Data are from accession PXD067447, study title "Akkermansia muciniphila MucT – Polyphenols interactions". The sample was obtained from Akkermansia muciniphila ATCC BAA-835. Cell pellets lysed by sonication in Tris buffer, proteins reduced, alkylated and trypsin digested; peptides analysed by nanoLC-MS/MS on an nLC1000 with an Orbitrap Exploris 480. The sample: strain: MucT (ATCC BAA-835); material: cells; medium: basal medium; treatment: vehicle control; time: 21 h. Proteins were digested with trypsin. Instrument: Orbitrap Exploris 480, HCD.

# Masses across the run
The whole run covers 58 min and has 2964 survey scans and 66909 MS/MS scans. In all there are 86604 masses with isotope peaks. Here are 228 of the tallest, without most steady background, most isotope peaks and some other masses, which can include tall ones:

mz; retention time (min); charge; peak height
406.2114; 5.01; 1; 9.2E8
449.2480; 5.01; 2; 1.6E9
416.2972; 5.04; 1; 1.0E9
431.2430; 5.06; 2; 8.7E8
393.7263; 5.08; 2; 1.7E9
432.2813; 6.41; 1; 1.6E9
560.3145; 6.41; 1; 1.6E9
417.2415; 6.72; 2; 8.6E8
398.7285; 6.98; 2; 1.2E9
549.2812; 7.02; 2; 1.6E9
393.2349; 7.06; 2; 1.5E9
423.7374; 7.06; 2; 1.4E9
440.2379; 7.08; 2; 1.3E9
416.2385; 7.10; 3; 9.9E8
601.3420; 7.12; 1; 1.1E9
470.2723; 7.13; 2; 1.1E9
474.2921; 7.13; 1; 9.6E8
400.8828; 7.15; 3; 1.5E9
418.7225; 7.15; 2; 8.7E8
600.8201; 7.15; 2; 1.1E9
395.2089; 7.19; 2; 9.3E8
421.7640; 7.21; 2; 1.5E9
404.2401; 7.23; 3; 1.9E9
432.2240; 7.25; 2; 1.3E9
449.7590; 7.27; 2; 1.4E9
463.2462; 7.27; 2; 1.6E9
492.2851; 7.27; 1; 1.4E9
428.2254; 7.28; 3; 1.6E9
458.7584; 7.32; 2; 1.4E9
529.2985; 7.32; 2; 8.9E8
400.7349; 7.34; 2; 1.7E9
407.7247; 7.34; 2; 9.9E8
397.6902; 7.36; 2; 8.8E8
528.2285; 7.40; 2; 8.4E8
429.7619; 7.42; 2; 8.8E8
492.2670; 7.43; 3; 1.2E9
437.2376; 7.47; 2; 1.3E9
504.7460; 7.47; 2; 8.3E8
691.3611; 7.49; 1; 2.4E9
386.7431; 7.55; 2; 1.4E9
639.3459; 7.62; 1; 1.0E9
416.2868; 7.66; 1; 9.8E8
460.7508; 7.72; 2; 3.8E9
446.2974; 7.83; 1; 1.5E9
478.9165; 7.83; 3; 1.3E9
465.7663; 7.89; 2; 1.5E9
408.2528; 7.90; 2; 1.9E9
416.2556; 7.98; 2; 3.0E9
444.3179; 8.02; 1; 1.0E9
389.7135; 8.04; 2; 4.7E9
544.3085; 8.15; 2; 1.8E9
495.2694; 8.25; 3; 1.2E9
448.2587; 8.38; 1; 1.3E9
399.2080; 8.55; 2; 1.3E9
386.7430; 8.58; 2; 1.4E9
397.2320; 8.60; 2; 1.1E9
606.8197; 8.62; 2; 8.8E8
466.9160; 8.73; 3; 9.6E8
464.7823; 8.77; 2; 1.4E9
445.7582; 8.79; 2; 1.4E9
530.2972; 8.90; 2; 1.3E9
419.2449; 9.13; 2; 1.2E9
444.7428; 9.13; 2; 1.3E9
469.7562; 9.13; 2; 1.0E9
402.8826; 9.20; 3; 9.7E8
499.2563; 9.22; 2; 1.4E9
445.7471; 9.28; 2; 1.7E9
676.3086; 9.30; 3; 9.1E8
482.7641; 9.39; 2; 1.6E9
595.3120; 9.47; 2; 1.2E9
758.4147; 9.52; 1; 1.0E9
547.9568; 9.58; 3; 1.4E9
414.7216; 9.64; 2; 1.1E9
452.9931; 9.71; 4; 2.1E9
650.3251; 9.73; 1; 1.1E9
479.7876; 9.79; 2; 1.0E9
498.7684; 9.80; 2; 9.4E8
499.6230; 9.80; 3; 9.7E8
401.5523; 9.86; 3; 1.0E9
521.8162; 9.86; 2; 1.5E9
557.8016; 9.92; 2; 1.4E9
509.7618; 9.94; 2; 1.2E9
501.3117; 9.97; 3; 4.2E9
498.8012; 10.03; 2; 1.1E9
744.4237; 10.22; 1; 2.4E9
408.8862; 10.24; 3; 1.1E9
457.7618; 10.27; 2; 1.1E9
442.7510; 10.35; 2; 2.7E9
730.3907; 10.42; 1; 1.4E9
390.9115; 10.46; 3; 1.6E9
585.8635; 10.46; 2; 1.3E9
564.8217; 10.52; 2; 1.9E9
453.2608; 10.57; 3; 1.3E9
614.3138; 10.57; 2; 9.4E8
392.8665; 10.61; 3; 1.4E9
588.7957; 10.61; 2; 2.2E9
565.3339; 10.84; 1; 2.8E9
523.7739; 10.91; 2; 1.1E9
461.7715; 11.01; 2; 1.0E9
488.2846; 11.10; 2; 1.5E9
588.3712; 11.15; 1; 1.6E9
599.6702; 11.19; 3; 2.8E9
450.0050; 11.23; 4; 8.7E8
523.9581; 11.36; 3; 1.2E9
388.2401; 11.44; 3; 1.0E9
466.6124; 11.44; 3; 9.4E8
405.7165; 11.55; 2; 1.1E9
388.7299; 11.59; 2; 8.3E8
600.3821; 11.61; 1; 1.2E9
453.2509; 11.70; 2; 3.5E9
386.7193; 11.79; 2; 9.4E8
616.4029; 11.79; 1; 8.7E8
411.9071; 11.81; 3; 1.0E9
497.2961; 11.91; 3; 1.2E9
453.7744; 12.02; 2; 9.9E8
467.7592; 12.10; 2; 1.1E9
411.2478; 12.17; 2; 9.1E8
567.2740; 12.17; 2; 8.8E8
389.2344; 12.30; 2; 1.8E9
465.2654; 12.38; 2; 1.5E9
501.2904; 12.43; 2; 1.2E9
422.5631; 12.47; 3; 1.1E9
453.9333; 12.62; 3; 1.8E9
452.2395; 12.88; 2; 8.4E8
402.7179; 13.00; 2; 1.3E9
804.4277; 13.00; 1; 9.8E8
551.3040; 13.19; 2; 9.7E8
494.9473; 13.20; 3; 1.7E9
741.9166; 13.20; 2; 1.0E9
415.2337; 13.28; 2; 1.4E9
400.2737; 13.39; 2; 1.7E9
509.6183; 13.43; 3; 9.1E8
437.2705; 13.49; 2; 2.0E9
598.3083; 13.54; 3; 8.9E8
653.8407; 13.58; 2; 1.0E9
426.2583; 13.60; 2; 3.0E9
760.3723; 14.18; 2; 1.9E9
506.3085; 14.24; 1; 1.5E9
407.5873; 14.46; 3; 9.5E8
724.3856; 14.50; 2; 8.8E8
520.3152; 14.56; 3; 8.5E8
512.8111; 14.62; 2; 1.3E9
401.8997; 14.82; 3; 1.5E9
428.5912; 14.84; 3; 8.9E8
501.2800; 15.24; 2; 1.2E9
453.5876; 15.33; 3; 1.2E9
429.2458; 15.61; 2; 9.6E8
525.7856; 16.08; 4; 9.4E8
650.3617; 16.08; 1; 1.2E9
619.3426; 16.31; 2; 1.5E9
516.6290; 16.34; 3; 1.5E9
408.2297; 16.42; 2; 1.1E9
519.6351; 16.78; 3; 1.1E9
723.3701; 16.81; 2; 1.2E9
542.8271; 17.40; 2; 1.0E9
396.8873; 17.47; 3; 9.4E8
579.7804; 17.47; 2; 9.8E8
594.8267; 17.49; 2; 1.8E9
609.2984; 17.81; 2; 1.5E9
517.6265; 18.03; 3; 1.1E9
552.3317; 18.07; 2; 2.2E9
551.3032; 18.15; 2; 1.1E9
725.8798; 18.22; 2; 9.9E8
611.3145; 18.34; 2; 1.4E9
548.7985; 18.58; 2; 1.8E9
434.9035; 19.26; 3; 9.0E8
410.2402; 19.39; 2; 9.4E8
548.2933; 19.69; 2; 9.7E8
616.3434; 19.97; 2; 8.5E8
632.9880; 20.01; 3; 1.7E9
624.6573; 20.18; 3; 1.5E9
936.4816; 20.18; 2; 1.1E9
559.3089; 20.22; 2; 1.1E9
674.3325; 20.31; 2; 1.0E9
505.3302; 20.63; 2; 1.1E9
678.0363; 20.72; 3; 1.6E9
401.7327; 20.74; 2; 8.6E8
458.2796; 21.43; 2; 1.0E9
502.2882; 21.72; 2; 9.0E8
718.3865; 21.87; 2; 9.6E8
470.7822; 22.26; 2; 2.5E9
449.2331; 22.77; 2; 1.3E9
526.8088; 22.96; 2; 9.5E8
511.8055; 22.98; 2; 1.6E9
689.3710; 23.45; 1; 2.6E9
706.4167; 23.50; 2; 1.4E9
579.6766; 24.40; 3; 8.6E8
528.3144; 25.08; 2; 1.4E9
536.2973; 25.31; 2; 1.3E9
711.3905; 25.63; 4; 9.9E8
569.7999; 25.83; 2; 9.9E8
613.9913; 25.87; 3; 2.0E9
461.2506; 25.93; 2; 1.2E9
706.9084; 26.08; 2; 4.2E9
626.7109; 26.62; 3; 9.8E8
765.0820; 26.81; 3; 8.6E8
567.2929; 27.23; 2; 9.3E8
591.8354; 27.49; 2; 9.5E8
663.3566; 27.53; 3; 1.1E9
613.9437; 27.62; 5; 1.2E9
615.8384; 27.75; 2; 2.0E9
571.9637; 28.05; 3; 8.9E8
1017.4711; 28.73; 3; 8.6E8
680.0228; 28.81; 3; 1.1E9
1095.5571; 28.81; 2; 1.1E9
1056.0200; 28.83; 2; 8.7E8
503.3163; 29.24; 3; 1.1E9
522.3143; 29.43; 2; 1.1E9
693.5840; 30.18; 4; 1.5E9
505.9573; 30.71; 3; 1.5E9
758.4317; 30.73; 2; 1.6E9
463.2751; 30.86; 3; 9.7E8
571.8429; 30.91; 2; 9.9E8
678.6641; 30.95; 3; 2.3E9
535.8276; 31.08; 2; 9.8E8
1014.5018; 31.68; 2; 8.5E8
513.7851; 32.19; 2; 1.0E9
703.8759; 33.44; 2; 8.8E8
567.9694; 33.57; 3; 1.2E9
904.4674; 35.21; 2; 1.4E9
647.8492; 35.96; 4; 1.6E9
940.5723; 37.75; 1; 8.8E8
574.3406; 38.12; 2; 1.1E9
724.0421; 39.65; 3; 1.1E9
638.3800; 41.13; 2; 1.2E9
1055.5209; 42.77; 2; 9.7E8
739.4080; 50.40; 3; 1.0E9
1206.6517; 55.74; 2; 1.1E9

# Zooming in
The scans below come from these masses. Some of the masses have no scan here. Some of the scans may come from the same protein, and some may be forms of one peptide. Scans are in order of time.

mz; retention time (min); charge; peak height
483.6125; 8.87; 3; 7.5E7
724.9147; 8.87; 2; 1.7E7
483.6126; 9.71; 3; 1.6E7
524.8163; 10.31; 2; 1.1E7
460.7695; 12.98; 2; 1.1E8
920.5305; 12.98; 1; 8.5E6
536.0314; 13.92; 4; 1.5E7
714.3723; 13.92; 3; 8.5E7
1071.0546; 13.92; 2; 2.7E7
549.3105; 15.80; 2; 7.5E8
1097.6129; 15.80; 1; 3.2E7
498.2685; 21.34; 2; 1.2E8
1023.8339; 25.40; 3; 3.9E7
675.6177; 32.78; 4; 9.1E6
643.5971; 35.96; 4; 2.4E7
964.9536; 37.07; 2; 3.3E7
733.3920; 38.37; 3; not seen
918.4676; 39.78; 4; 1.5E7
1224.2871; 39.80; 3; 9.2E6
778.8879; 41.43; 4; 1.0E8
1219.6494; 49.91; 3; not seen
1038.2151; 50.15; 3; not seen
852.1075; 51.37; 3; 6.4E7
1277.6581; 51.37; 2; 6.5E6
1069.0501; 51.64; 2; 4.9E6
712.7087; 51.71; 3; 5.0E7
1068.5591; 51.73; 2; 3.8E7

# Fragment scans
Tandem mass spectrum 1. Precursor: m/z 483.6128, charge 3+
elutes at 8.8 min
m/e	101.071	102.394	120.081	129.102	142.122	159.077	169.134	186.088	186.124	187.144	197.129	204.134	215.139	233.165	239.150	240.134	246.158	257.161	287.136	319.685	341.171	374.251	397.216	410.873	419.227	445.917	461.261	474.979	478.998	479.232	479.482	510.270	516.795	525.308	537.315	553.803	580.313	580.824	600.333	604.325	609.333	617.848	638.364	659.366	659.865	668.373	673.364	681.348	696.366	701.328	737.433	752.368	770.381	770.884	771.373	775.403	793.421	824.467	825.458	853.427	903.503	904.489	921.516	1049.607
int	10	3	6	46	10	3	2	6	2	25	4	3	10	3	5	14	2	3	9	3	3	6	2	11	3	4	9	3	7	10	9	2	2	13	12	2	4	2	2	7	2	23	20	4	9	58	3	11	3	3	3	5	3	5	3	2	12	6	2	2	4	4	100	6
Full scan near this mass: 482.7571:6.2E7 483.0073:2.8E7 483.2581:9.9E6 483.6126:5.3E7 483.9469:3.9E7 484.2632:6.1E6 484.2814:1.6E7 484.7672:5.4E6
Match: ITGQKPSVTYARK [secure, 99%]
Protein: Large ribosomal subunit protein uL5 (rplE, B2UQM3)
Fragment assignments: 101.071 Imm-Q, 129.102 y_1-H2O, 159.077 int(TG), 186.088 int(GQ), 187.144 a_2, 197.129 b_2-H2O, 215.139 b_2, 257.161 int(QK), 287.136 int(TGQ), 319.685 y_5++, 374.251 y_3, 445.917 y_12+++, 461.261 y_8++, 516.795 y_9-NH3++, 525.308 y_9++, 537.315 y_4, 580.824 y_10-NH3++, 609.333 y_11-NH3++, 617.848 y_11++, 638.364 y_5, 659.366 y_12-H2O++, 659.865 y_12-NH3++, 668.373 y_12++, 737.433 y_6, 824.467 y_7, 903.503 y_8-H2O, 904.489 y_8-NH3, 921.516 y_8, 1049.607 y_9

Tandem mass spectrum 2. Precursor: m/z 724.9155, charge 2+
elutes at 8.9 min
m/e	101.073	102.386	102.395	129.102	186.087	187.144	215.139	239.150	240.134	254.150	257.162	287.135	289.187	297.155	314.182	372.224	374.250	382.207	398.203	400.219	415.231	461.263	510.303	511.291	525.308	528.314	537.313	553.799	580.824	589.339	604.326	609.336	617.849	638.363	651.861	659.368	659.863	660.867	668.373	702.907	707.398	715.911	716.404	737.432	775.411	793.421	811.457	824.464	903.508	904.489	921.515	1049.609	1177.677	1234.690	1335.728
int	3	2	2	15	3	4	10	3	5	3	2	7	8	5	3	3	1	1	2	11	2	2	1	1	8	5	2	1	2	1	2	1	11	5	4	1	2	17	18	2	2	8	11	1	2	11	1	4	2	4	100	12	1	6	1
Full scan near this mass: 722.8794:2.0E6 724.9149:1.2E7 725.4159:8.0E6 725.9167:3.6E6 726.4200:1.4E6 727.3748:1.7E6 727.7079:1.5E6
Same neutral mass as scan 1, in a different charge state and at about the same time. Recurring here: scan 1's y_6, y_7, y_8, y_8++, y_9, y_9++, y_11++ and y_12++.
Match: ITGQKPSVTYARK [secure, 99%]
Protein: Large ribosomal subunit protein uL5 (rplE, B2UQM3)
Fragment assignments: 129.102 y_1-H2O, 186.087 int(GQ), 187.144 a_2, 215.139 b_2, 254.150 b_3-H2O, 257.162 int(QK), 287.135 int(TGQ), 314.182 int(GQK), 372.224 a_4, 374.250 y_3, 382.207 b_4-H2O, 400.219 b_4, 415.231 int(TGQK), 461.263 y_8++, 510.303 b_5-H2O, 511.291 b_5-NH3, 525.308 y_9++, 528.314 b_5, 537.313 y_4, 580.824 y_10-NH3++, 589.339 y_10++, 609.336 y_11-NH3++, 617.849 y_11++, 638.363 y_5, 651.861 b_12++, 659.368 y_12-H2O++, 659.863 y_12-NH3++, 668.373 y_12++, 715.911 precursor-H2O++, 716.404 precursor-NH3++, 737.432 y_6, 824.464 y_7, 903.508 y_8-H2O, 904.489 y_8-NH3, 921.515 y_8, 1049.609 y_9, 1177.677 y_10, 1234.690 y_11, 1335.728 y_12

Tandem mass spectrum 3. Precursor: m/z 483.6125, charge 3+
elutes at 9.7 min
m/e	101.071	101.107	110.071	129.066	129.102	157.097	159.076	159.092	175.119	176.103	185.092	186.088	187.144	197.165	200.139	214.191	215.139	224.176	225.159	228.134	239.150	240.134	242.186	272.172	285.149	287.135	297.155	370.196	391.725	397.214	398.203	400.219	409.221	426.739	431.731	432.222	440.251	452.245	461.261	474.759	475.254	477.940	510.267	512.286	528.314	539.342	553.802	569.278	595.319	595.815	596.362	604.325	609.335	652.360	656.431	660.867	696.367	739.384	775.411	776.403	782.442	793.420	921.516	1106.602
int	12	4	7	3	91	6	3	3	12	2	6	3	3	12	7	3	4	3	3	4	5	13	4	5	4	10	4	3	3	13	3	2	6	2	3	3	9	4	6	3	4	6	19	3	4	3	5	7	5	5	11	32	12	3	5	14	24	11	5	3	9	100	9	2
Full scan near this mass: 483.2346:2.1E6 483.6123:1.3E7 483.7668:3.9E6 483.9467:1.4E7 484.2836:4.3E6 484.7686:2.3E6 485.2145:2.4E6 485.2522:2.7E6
Match: KITGQKPSVTYAR [secure, 99%]
Protein: Large ribosomal subunit protein uL5 (rplE, B2UQM3)
Fragment assignments: 101.071 Imm-Q, 101.107 a_1, 157.097 int(PS-CO), 159.076 int(TG), 175.119 y_1, 185.092 int(PS), 186.088 int(GQ), 187.144 int(IT-CO), 214.191 a_2, 215.139 int(IT), 224.176 b_2-H2O, 225.159 b_2-NH3, 242.186 b_2, 287.135 int(TGQ), 397.214 y_7++, 400.219 int(ITGQ), 409.221 y_3, 461.261 y_8++, 477.940 precursor-NH3+++, 510.267 y_4, 528.314 b_5, 553.802 y_10++, 595.319 y_11-H2O++, 595.815 y_11-NH3++, 604.325 y_11++, 609.335 y_5, 652.360 y_12-NH3++, 660.867 y_12++, 696.367 y_6, 775.411 y_7-H2O, 793.420 y_7, 921.516 y_8, 1106.602 y_10

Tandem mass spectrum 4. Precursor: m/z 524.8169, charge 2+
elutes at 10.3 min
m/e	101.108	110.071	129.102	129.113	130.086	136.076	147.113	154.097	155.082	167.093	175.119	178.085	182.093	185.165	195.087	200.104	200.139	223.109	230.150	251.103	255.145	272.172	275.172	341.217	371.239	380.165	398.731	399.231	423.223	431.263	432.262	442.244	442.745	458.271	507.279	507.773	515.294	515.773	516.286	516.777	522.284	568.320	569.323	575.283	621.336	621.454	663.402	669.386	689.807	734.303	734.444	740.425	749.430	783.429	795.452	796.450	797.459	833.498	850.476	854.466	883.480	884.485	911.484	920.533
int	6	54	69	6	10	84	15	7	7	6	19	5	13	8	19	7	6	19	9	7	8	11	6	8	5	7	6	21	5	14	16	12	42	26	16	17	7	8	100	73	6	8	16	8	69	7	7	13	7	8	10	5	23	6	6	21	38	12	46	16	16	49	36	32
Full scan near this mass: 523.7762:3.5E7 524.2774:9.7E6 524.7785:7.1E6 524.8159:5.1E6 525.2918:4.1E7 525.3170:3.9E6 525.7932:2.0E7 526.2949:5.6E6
Match: KSVANFKVR [probable, 90%]
Protein: Large ribosomal subunit protein uL5 (rplE, B2UQM3)
Fragment assignments: 101.108 a_1, 129.113 Imm-R, 175.119 y_1, 663.402 y_5, 734.444 y_6, 833.498 y_7, 920.533 y_8
Probable second peptide in the scan: QATKYSVPR, 2+, precursor 525.29. Ions: 200.104 b_2, 272.172 y_2, 371.239 y_3, 458.271 y_4, 621.336 y_5, 749.430 y_6, 850.476 y_7

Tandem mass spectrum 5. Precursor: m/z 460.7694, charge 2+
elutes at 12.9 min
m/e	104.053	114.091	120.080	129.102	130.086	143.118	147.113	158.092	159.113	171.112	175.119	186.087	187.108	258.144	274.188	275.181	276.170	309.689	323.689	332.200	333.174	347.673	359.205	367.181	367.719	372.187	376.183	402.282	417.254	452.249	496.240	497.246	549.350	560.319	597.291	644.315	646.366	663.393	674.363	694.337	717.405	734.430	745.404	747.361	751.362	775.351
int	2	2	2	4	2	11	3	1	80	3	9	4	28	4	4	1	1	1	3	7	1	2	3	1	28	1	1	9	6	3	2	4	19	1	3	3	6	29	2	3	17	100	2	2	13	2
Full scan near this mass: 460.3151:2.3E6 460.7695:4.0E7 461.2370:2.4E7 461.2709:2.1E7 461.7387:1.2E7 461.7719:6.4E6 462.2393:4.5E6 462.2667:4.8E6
Relative to scan 4, the neutral mass is about 128.10 Da lighter. Recurring here: scan 4's y_1, y_5 and y_6.
Match: SVANFKVR [secure, 99%]
Protein: Large ribosomal subunit protein uL5 (rplE, B2UQM3)
Fragment assignments: 120.080 Imm-F, 158.092 y_1-NH3, 159.113 a_2, 175.119 y_1, 186.087 int(AN), 187.108 b_2, 258.144 b_3, 274.188 y_2, 275.181 y_4++, 276.170 int(FK), 323.689 y_5-NH3++, 332.200 y_5++, 359.205 y_6-NH3++, 367.719 y_6++, 372.187 b_4, 402.282 y_3, 417.254 y_7++, 549.350 y_4, 646.366 y_5-NH3, 663.393 y_5, 717.405 y_6-NH3, 734.430 y_6
Probable second peptide in the scan: GIGPTYADK, 2+, precursor 461.24. Ions: 147.113 y_1, 171.112 b_2, 333.174 y_3, 496.240 y_4, 597.291 y_5, 694.337 y_6, 751.362 y_7

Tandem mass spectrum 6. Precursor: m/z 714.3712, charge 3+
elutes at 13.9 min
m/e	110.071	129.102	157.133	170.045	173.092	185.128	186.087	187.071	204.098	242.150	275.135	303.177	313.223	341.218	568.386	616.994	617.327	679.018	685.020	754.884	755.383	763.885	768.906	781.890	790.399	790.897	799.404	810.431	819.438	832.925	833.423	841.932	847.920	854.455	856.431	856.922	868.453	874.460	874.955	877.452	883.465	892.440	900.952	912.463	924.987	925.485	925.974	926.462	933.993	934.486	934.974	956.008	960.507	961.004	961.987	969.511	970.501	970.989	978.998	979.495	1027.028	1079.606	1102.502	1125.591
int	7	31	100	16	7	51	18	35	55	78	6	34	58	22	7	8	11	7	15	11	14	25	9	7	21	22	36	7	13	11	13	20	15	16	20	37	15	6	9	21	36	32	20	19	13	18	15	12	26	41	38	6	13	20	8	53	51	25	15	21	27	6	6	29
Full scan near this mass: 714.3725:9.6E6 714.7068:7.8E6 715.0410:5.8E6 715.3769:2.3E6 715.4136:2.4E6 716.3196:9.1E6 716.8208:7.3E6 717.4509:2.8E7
Match: ALGVPMREPKKAEETQTANA [secure, 99%]
Protein: Large ribosomal subunit protein uL5 (rplE, B2UQM3)
Fragment assignments: 157.133 a_2, 173.092 int(TA), 185.128 b_2, 186.087 y_2-H2O, 187.071 y_2-NH3, 204.098 y_2, 242.150 b_3, 275.135 y_3, 313.223 a_4, 341.218 b_4, 810.431 b_15-H2O++, 819.438 b_15++, 854.455 b_8, 874.460 b_16-H2O++, 874.955 b_16-NH3++, 883.465 b_16++, 892.440 y_16-NH3++, 900.952 y_16++, 924.987 b_17-H2O++, 925.485 b_17-NH3++, 933.993 b_17++, 934.486 b_9-NH3, 960.507 b_18-H2O++, 961.004 b_18-NH3++, 969.511 b_18++, 978.998 y_18++, 979.495 y_18++ 13C, 1027.028 y_19-NH3++, 1079.606 b_10

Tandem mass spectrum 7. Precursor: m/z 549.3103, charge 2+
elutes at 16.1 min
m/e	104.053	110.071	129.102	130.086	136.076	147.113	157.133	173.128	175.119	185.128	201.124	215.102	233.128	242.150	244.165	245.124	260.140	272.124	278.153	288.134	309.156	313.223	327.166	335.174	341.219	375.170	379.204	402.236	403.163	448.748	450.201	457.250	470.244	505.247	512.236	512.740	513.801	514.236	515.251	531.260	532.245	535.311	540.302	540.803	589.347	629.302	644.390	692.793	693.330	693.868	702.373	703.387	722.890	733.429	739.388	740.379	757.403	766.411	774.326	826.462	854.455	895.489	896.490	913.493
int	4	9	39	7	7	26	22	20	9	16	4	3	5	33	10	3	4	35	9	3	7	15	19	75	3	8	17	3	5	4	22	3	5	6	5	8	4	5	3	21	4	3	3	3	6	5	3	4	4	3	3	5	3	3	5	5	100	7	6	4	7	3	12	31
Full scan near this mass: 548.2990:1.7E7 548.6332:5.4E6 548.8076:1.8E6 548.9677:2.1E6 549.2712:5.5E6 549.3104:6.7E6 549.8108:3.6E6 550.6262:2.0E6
Relative to scan 6, this peptide measures about 1043.49 Da lighter. The peaks in common include scan 6's b_2, b_3, b_4 and b_8. Moved by the same mass, divided by the ion's charge: scan 6's y_16++ to 379.204 (y_6++ here), y_18++ to 457.250 (y_8++ here).
Match: ALGVPMREPK [secure, 99%]
Protein: Large ribosomal subunit protein uL5 (rplE, B2UQM3)
Fragment assignments: 104.053 Imm-M, 129.102 y_1-H2O, 130.086 y_1-NH3, 147.113 y_1, 157.133 a_2, 185.128 b_2, 242.150 b_3, 244.165 y_2, 313.223 a_4, 341.219 b_4, 379.204 y_6++, 457.250 y_8++, 540.302 precursor-H2O++, 540.803 precursor-H2O++ 13C, 739.388 y_6-H2O, 740.379 y_6-NH3, 757.403 y_6, 826.462 a_8, 854.455 b_8, 895.489 y_8-H2O, 913.493 y_8

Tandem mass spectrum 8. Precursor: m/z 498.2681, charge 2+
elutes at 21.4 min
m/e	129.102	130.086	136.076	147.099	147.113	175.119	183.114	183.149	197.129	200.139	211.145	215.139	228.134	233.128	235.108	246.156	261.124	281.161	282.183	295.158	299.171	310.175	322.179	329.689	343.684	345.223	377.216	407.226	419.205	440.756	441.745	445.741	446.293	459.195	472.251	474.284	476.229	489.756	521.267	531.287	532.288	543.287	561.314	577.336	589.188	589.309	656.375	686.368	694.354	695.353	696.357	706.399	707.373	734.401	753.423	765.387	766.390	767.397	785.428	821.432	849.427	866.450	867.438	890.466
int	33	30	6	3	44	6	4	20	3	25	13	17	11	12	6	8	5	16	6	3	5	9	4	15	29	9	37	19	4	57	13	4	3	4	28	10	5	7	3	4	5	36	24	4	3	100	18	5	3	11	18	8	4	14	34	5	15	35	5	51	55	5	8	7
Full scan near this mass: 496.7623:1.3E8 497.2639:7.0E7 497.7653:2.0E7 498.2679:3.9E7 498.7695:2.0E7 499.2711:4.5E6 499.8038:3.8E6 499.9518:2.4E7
Match: DFRGLPYK [secure, 99%]
Protein: Large ribosomal subunit protein uL5 (rplE, B2UQM3)
Fragment assignments: 129.102 y_1-H2O, 130.086 y_1-NH3, 136.076 Imm-Y, 147.113 y_1, 235.108 a_2, 295.158 b_5++, 310.175 y_2, 343.684 b_6++, 407.226 y_3, 419.205 b_3, 440.756 y_7++, 459.195 b_4-NH3, 474.284 int(FRGL), 476.229 b_4, 489.756 precursor-NH3++, 561.314 a_5, 577.336 y_5, 589.309 b_5, 686.368 b_6, 821.432 a_7, 849.427 b_7
Probable second peptide in the scan: NLAYADGLR, 2+, precursor 496.76. Ions: 175.119 y_1, 228.134 b_2, 299.171 b_3, 345.223 y_3, 531.287 y_5, 694.354 y_6, 765.387 y_7

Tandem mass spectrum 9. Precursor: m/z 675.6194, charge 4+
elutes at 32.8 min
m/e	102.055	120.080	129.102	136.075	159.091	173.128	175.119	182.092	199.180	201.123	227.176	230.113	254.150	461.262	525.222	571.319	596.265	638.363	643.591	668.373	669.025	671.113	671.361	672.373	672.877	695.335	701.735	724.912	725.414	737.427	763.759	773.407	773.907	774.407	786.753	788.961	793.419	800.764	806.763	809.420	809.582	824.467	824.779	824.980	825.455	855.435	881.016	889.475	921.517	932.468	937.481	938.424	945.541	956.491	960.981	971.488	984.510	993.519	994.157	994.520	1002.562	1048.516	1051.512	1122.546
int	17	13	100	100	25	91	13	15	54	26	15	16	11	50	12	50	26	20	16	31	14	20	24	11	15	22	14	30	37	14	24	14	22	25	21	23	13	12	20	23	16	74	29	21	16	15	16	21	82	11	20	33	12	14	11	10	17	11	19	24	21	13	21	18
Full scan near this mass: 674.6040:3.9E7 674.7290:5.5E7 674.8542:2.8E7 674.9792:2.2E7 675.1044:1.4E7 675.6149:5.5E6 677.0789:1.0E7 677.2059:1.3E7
Compared with scan 1, this peptide measures about 1250.63 Da heavier. The peaks in common include scan 1's y_5, y_6, y_7, y_8, y_8++ and y_12++.
Match: (pyro)-QAVEDAVNEIAKITGQKPSVTYARK [probable, 90%]
Protein: Large ribosomal subunit protein uL5 (rplE, B2UQM3)
Fragment assignments: 102.055 Imm-E, 129.102 y_1-H2O, 136.075 Imm-Y, 254.150 a_3, 461.262 y_8++, 638.363 y_5, 668.373 y_12++, 671.113 precursor-H2O++++, 671.361 precursor-NH3++++, 701.735 y_19+++, 724.912 y_13++, 725.414 y_20+++, 737.427 y_6, 763.759 y_21+++, 788.961 y_14++, 806.763 y_22+++, 824.467 y_7, 881.016 y_16++, 921.517 y_8, 945.541 y_17++, 1002.562 y_18++

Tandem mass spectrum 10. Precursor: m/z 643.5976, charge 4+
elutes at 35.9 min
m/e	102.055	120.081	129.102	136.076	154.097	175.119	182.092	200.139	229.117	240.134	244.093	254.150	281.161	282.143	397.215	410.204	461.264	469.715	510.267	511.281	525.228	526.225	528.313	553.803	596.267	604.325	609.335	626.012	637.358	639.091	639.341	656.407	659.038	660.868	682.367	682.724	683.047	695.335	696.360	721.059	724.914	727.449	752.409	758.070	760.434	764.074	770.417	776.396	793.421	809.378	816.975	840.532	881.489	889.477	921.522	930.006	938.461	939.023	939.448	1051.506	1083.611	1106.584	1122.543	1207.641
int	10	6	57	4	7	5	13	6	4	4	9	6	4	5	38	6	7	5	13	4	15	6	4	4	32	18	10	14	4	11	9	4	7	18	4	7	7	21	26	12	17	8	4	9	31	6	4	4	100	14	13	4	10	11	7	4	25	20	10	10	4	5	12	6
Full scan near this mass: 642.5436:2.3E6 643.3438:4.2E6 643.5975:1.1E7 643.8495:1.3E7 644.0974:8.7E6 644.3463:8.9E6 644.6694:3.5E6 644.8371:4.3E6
Compared with scan 9, this peptide measures about 128.09 Da lighter. Shifted by that mass, divided by the ion's charge: scan 9's y_5 to 510.267 (y_4 here), y_6 to 609.335 (y_5 here), y_8 to 793.421 (y_7 here), y_8++ to 397.215 (y_7++ here), y_12++ to 604.325 (y_11++ here).
Match: (pyro)-QAVEDAVNEIAKITGQKPSVTYAR [probable, 90%]
Protein: Large ribosomal subunit protein uL5 (rplE, B2UQM3)
Fragment assignments: 102.055 Imm-E, 136.076 Imm-Y, 175.119 y_1, 200.139 int(AK), 229.117 int(VE), 244.093 int(NE), 254.150 a_3, 282.143 b_3, 397.215 y_7++, 461.264 y_8++, 510.267 y_4, 553.803 y_10++, 604.325 y_11++, 609.335 y_5, 626.012 y_17+++, 639.091 precursor-H2O++++, 639.341 precursor-NH3++++, 659.038 y_18+++, 660.868 y_12++, 682.724 y_19+++, 696.360 y_6, 721.059 y_20+++, 724.914 y_13++, 760.434 y_14++, 764.074 y_21+++, 776.396 y_7-NH3, 793.421 y_7, 816.975 y_15++, 881.489 y_16++, 921.522 y_8, 930.006 y_17-NH3++, 1207.641 y_11

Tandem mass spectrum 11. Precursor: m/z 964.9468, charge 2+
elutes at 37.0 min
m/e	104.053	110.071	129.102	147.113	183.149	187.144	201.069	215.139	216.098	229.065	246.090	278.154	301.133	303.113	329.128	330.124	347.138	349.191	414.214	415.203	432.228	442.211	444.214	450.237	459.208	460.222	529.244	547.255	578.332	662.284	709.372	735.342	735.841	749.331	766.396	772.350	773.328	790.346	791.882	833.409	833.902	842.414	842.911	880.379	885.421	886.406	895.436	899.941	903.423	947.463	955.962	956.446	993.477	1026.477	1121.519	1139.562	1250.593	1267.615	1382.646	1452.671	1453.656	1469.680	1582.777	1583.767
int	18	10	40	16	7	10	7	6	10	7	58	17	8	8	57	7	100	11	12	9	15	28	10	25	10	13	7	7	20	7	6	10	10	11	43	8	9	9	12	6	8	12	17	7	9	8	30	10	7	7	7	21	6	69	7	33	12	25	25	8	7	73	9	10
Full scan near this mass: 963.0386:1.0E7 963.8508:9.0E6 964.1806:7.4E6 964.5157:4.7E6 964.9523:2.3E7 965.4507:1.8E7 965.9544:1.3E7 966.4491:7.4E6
Match: unknown

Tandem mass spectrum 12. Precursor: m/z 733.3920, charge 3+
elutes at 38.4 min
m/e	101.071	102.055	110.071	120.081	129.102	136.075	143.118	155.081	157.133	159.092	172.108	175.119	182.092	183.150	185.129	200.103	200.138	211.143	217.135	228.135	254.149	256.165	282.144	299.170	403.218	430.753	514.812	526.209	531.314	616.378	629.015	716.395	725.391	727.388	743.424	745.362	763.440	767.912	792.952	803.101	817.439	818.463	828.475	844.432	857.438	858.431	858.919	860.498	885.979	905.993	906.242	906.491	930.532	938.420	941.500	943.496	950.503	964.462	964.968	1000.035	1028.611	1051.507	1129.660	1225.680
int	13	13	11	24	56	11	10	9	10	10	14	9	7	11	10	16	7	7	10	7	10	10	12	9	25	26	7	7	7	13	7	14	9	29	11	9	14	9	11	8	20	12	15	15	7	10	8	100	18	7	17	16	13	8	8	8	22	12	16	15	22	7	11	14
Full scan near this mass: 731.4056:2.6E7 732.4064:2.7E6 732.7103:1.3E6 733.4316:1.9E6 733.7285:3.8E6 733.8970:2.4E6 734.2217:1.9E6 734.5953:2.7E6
Match: QAVEDAVNEIAKITGQKPSVT [secure, 99%]
Protein: Large ribosomal subunit protein uL5 (rplE, B2UQM3)
Fragment assignments: 101.071 a_1, 102.055 y_1-H2O, 172.108 a_2, 182.092 b_2-H2O, 200.103 b_2, 282.144 b_3-NH3, 299.170 b_3, 403.218 y_4, 526.209 b_5-NH3, 531.314 y_5, 716.395 y_7, 727.388 precursor-H2O+++, 743.424 y_14++, 792.952 y_15++, 817.439 y_8, 828.475 y_16++, 885.979 y_17++, 930.532 y_9, 938.420 b_9-H2O, 941.500 y_18-H2O++, 950.503 y_18++, 1000.035 y_19++, 1051.507 b_10-H2O, 1129.660 y_11

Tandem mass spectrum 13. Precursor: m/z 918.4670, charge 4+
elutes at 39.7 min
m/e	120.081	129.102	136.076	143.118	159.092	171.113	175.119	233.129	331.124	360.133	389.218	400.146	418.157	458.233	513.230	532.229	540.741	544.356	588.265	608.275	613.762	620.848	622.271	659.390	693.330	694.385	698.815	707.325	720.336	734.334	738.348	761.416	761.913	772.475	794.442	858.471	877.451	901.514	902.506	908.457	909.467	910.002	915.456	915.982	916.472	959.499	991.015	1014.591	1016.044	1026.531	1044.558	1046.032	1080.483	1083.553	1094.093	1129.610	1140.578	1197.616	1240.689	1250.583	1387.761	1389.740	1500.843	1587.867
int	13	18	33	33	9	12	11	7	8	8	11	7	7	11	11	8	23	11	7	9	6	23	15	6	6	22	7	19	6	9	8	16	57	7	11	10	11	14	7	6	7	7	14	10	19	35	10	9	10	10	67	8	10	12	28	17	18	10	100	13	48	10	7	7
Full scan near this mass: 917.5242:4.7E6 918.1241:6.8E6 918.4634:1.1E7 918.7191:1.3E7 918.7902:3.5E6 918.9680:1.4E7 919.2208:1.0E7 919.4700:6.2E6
Match: GLPYKSFDGNGNYAVGISDQSIFPEIELDQIKR [secure, 99%]
Protein: Large ribosomal subunit protein uL5 (rplE, B2UQM3)
Fragment assignments: 120.081 Imm-F, 136.076 Imm-Y, 143.118 a_2, 171.113 b_2, 175.119 y_1, 331.124 int(SDQ), 389.218 int(PYK), 418.157 int(SDQS), 544.356 y_4, 620.848 y_10++, 659.390 y_5, 694.385 y_11++, 698.815 b_13-NH3++, 707.325 b_13++, 734.334 b_14-NH3++, 738.348 int(PYKSFD), 772.475 y_6, 794.442 y_13++, 858.471 y_14++, 901.514 y_7, 908.457 b_8, 909.467 b_8 13C, 915.982 y_15++, 959.499 y_16++, 1014.591 y_8, 1016.044 y_17++, 1044.558 y_18++, 1094.093 y_19++, 1129.610 y_20++, 1240.689 y_10, 1250.583 b_12, 1387.761 y_11, 1500.843 y_12, 1587.867 y_13

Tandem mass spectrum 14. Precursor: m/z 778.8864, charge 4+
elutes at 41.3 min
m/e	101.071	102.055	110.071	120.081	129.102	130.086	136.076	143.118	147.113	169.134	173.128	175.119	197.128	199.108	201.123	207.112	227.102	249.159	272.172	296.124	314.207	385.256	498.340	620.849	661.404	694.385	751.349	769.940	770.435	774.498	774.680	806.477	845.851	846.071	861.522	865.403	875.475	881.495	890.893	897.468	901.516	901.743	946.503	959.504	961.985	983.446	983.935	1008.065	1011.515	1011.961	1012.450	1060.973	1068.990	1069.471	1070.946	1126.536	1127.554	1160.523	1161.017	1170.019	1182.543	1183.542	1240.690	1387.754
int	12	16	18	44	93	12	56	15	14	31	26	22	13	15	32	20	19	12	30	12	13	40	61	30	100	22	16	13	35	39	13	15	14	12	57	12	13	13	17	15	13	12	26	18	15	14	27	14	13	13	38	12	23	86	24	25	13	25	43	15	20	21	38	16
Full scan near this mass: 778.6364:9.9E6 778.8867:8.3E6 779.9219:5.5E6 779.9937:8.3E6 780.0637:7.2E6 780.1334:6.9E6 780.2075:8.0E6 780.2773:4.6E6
Relative to scan 13, the neutral mass is about 558.32 Da lighter. Shared peaks include that scan's y_1, y_7, y_10, y_10++, y_11, y_11++ and y_16++.
Match: SFDGNGNYAVGISDQSIFPEIELDQIKR [uncertain, 60%]; else FGGFGRQDVSM(ox)PHFTDGDGNLSLYLLPR [outside chance, 20%]
Protein: Large ribosomal subunit protein uL5 (rplE, B2UQM3), if the peptide is right
Fragment assignments, assuming the first: 101.071 Imm-Q, 102.055 Imm-E, 120.081 Imm-F, 136.076 Imm-Y, 175.119 y_1, 207.112 a_2, 620.849 y_10++, 694.385 y_11++, 901.516 y_7, 959.504 y_16++, 1240.690 y_10, 1387.754 y_11

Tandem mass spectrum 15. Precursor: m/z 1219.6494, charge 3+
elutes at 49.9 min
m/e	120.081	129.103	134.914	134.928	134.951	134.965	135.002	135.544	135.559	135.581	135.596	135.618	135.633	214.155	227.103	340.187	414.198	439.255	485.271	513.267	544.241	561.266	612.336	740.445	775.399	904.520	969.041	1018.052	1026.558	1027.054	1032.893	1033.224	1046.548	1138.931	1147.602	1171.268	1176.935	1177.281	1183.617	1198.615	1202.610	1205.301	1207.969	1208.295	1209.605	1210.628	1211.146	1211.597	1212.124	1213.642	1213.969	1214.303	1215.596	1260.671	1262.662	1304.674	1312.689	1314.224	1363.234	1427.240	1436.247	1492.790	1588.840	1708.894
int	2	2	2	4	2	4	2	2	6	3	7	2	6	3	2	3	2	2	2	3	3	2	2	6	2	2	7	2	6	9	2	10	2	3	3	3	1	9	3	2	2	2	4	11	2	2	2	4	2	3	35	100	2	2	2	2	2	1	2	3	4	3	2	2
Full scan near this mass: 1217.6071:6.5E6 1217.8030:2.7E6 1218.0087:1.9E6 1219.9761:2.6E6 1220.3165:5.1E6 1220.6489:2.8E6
Match: QIGFDIIFVTSAPTDDEGRDLLRALGVPMREPK [uncertain, 60%]
Protein: Large ribosomal subunit protein uL5 (rplE, B2UQM3), if the peptide is right
Fragment assignments: 120.081 Imm-F, 129.103 y_1-H2O, 214.155 a_2, 544.241 b_5-NH3, 561.266 b_5, 740.445 y_13++, 904.520 y_16++, 969.041 y_17++, 1018.052 y_18-NH3++, 1202.610 b_22++, 1213.642 precursor-H2O+++, 1213.969 precursor-NH3+++, 1214.303 precursor-NH3+++ 13C, 1312.689 y_24++, 1427.240 y_26-NH3++

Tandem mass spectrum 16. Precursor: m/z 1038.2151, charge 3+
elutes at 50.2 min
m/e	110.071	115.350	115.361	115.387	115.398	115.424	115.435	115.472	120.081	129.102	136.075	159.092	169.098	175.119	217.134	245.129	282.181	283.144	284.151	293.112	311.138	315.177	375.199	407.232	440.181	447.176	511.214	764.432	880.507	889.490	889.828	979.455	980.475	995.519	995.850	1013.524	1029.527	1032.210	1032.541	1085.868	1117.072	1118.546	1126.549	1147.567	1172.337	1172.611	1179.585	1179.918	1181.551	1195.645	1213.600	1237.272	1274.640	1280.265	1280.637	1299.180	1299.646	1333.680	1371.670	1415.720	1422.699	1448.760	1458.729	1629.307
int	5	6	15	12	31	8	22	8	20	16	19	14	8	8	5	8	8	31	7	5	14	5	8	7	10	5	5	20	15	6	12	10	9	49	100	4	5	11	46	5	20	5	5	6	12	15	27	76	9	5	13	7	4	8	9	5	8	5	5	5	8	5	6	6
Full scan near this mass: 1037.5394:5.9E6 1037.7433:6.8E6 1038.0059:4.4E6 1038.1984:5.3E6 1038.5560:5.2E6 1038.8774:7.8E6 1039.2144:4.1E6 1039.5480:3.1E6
Match: MWEFLDRFINITAPNIRDFRGLPYK [uncertain, 60%]
Protein: Large ribosomal subunit protein uL5 (rplE, B2UQM3), if the peptide is right
Fragment assignments: 120.081 Imm-F, 129.102 y_1-H2O, 136.075 Imm-Y, 159.092 Imm-W, 283.144 int(APN), 407.232 y_3, 447.176 b_3, 880.507 y_7, 889.490 y_22+++, 889.828 y_22+++ 13C, 1032.210 precursor-H2O+++, 1032.541 precursor-NH3+++, 1117.072 b_18++

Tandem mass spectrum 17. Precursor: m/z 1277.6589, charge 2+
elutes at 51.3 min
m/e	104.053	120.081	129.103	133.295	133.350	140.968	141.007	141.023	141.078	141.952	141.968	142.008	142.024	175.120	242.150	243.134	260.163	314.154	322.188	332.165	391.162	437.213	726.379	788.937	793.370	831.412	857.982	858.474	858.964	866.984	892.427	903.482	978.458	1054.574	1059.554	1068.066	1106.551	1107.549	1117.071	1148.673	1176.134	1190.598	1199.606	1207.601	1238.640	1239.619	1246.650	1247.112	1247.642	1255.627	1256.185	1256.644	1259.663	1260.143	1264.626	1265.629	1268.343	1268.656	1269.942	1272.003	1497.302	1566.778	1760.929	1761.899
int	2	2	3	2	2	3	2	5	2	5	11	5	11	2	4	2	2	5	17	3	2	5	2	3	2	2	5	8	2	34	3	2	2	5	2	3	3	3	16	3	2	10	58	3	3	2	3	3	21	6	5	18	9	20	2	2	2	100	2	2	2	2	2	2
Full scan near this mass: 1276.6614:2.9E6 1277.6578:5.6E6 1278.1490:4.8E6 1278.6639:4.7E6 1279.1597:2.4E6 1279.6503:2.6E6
Match: MWEFLDRFINITAPNIRDFR [probable, 90%]
Protein: Large ribosomal subunit protein uL5 (rplE, B2UQM3)
Fragment assignments: 104.053 Imm-M, 120.081 Imm-F, 175.120 y_1, 322.188 y_2, 437.213 y_3, 788.937 y_13++, 857.982 y_14-H2O++, 858.474 y_14-NH3++, 866.984 y_14++, 978.458 b_7, 1054.574 y_17++, 1059.554 b_17++, 1117.071 b_18++, 1190.598 b_19++, 1268.656 precursor-H2O++, 1566.778 b_12

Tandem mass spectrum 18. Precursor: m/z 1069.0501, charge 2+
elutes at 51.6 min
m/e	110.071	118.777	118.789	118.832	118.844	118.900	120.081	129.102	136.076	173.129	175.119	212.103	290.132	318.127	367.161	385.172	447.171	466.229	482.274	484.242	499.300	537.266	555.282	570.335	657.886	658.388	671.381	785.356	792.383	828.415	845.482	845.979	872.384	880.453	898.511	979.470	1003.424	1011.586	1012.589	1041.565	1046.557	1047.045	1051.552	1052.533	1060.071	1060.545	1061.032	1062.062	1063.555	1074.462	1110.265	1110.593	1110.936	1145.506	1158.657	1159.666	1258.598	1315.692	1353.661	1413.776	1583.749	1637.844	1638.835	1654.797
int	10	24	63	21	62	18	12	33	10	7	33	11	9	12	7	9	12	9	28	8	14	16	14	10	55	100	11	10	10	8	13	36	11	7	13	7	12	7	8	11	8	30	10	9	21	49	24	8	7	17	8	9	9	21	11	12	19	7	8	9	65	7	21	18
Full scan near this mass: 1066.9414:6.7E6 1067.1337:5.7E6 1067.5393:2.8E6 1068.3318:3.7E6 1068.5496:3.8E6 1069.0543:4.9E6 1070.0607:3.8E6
Match: MWEFLDRFINITAPNIR via the M+1 peak [favoured, 70%]
Protein: Large ribosomal subunit protein uL5 (rplE, B2UQM3), if the peptide is right
Fragment assignments: 120.081 Imm-F, 175.119 y_1, 290.132 a_2, 318.127 b_2, 447.171 b_3, 482.274 y_4-NH3, 499.300 y_4, 570.335 y_5, 657.886 y_11++, 658.388 y_11++ 13C, 671.381 y_6, 845.482 y_14++, 845.979 y_14++ 13C, 898.511 y_8, 1011.586 y_9, 1012.589 y_9 13C, 1158.657 y_10, 1159.666 y_10 13C

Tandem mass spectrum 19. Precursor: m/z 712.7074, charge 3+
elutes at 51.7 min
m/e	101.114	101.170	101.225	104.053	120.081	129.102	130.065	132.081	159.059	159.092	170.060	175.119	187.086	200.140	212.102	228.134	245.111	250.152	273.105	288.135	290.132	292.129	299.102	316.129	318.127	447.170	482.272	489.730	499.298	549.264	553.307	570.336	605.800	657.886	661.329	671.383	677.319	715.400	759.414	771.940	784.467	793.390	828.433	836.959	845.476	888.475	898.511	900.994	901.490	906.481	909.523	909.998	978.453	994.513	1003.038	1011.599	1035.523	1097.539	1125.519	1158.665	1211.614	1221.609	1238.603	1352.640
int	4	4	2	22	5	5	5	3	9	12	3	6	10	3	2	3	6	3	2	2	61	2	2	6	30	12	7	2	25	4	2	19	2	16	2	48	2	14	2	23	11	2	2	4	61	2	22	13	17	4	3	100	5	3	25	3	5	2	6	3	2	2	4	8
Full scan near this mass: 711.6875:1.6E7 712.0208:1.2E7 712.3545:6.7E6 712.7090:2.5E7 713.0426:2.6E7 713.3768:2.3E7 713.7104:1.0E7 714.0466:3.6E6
Against scan 17, this peptide measures about 418.20 Da lighter. Shared peaks include that scan's b_7 and y_1. Shifted by that mass, divided by the ion's charge: scan 17's y_14++ to 657.886 (y_11++ here), y_17++ to 845.476 (y_14++ here).
Match: MWEFLDRFINITAPNIR [secure, 99%]
Protein: Large ribosomal subunit protein uL5 (rplE, B2UQM3)
Fragment assignments: 104.053 Imm-M, 120.081 Imm-F, 159.092 Imm-W, 175.119 y_1, 200.140 int(IN-CO), 212.102 int(PN), 228.134 int(IN), 250.152 y_4++, 288.135 int(WE-CO), 290.132 a_2, 316.129 int(WE), 318.127 b_2, 447.170 b_3, 482.272 y_4-NH3, 489.730 b_7++, 499.298 y_4, 553.307 y_5-NH3, 570.336 y_5, 657.886 y_11++, 671.383 y_6, 715.400 y_12++, 771.940 y_13++, 784.467 y_7, 836.959 y_14-NH3++, 845.476 y_14++, 898.511 y_8, 900.994 y_15-H2O++, 901.490 y_15-NH3++, 909.998 y_15++, 978.453 b_7, 1003.038 y_16++, 1011.599 y_9, 1125.519 b_8, 1158.665 y_10, 1238.603 b_9, 1352.640 b_10

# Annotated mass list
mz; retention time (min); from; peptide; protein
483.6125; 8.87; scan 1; ITGQKPSVTYARK; rplE
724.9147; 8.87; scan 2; ITGQKPSVTYARK; rplE
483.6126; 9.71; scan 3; KITGQKPSVTYAR; rplE
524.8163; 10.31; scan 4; KSVANFKVR; rplE
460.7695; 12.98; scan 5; SVANFKVR; rplE
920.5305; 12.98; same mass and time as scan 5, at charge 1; SVANFKVR; rplE
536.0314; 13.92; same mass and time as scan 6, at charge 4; ALGVPMREPKKAEETQTANA; rplE
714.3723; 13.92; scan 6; ALGVPMREPKKAEETQTANA; rplE
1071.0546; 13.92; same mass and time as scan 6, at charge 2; ALGVPMREPKKAEETQTANA; rplE
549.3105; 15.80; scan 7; ALGVPMREPK; rplE
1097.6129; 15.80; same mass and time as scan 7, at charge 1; ALGVPMREPK; rplE
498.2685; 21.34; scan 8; DFRGLPYK; rplE
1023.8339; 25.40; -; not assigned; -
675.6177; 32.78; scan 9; (pyro)-QAVEDAVNEIAKITGQKPSVTYARK; rplE
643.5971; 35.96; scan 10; (pyro)-QAVEDAVNEIAKITGQKPSVTYAR; rplE
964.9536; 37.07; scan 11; not assigned; -
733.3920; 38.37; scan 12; QAVEDAVNEIAKITGQKPSVT; rplE
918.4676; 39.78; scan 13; GLPYKSFDGNGNYAVGISDQSIFPEIELDQIKR; rplE
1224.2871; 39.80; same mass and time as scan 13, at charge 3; GLPYKSFDGNGNYAVGISDQSIFPEIELDQIKR; rplE
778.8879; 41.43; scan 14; SFDGNGNYAVGISDQSIFPEIELDQIKR (uncertain); rplE, if the peptide is right
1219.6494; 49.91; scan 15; QIGFDIIFVTSAPTDDEGRDLLRALGVPMREPK (uncertain); rplE, if the peptide is right
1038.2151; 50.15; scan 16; MWEFLDRFINITAPNIRDFRGLPYK (uncertain); rplE, if the peptide is right
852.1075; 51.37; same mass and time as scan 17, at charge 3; MWEFLDRFINITAPNIRDFR; rplE
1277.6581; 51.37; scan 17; MWEFLDRFINITAPNIRDFR; rplE
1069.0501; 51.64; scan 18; MWEFLDRFINITAPNIR via the M+1 peak (uncertain); rplE, if the peptide is right
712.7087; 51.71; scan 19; MWEFLDRFINITAPNIR; rplE
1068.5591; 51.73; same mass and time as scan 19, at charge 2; MWEFLDRFINITAPNIR; rplE

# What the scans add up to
- Scans 1, 2, 3, 4, 5, 6, 7, 8, 9, 10, 12, 13, 17 and 19: 13 peptides of Large ribosomal subunit protein uL5 (rplE, B2UQM3). These scans cover residues 50-82, 98-150 and 174-193 of its 193 residues. Scans 14, 15, 16 and 18 may belong here too.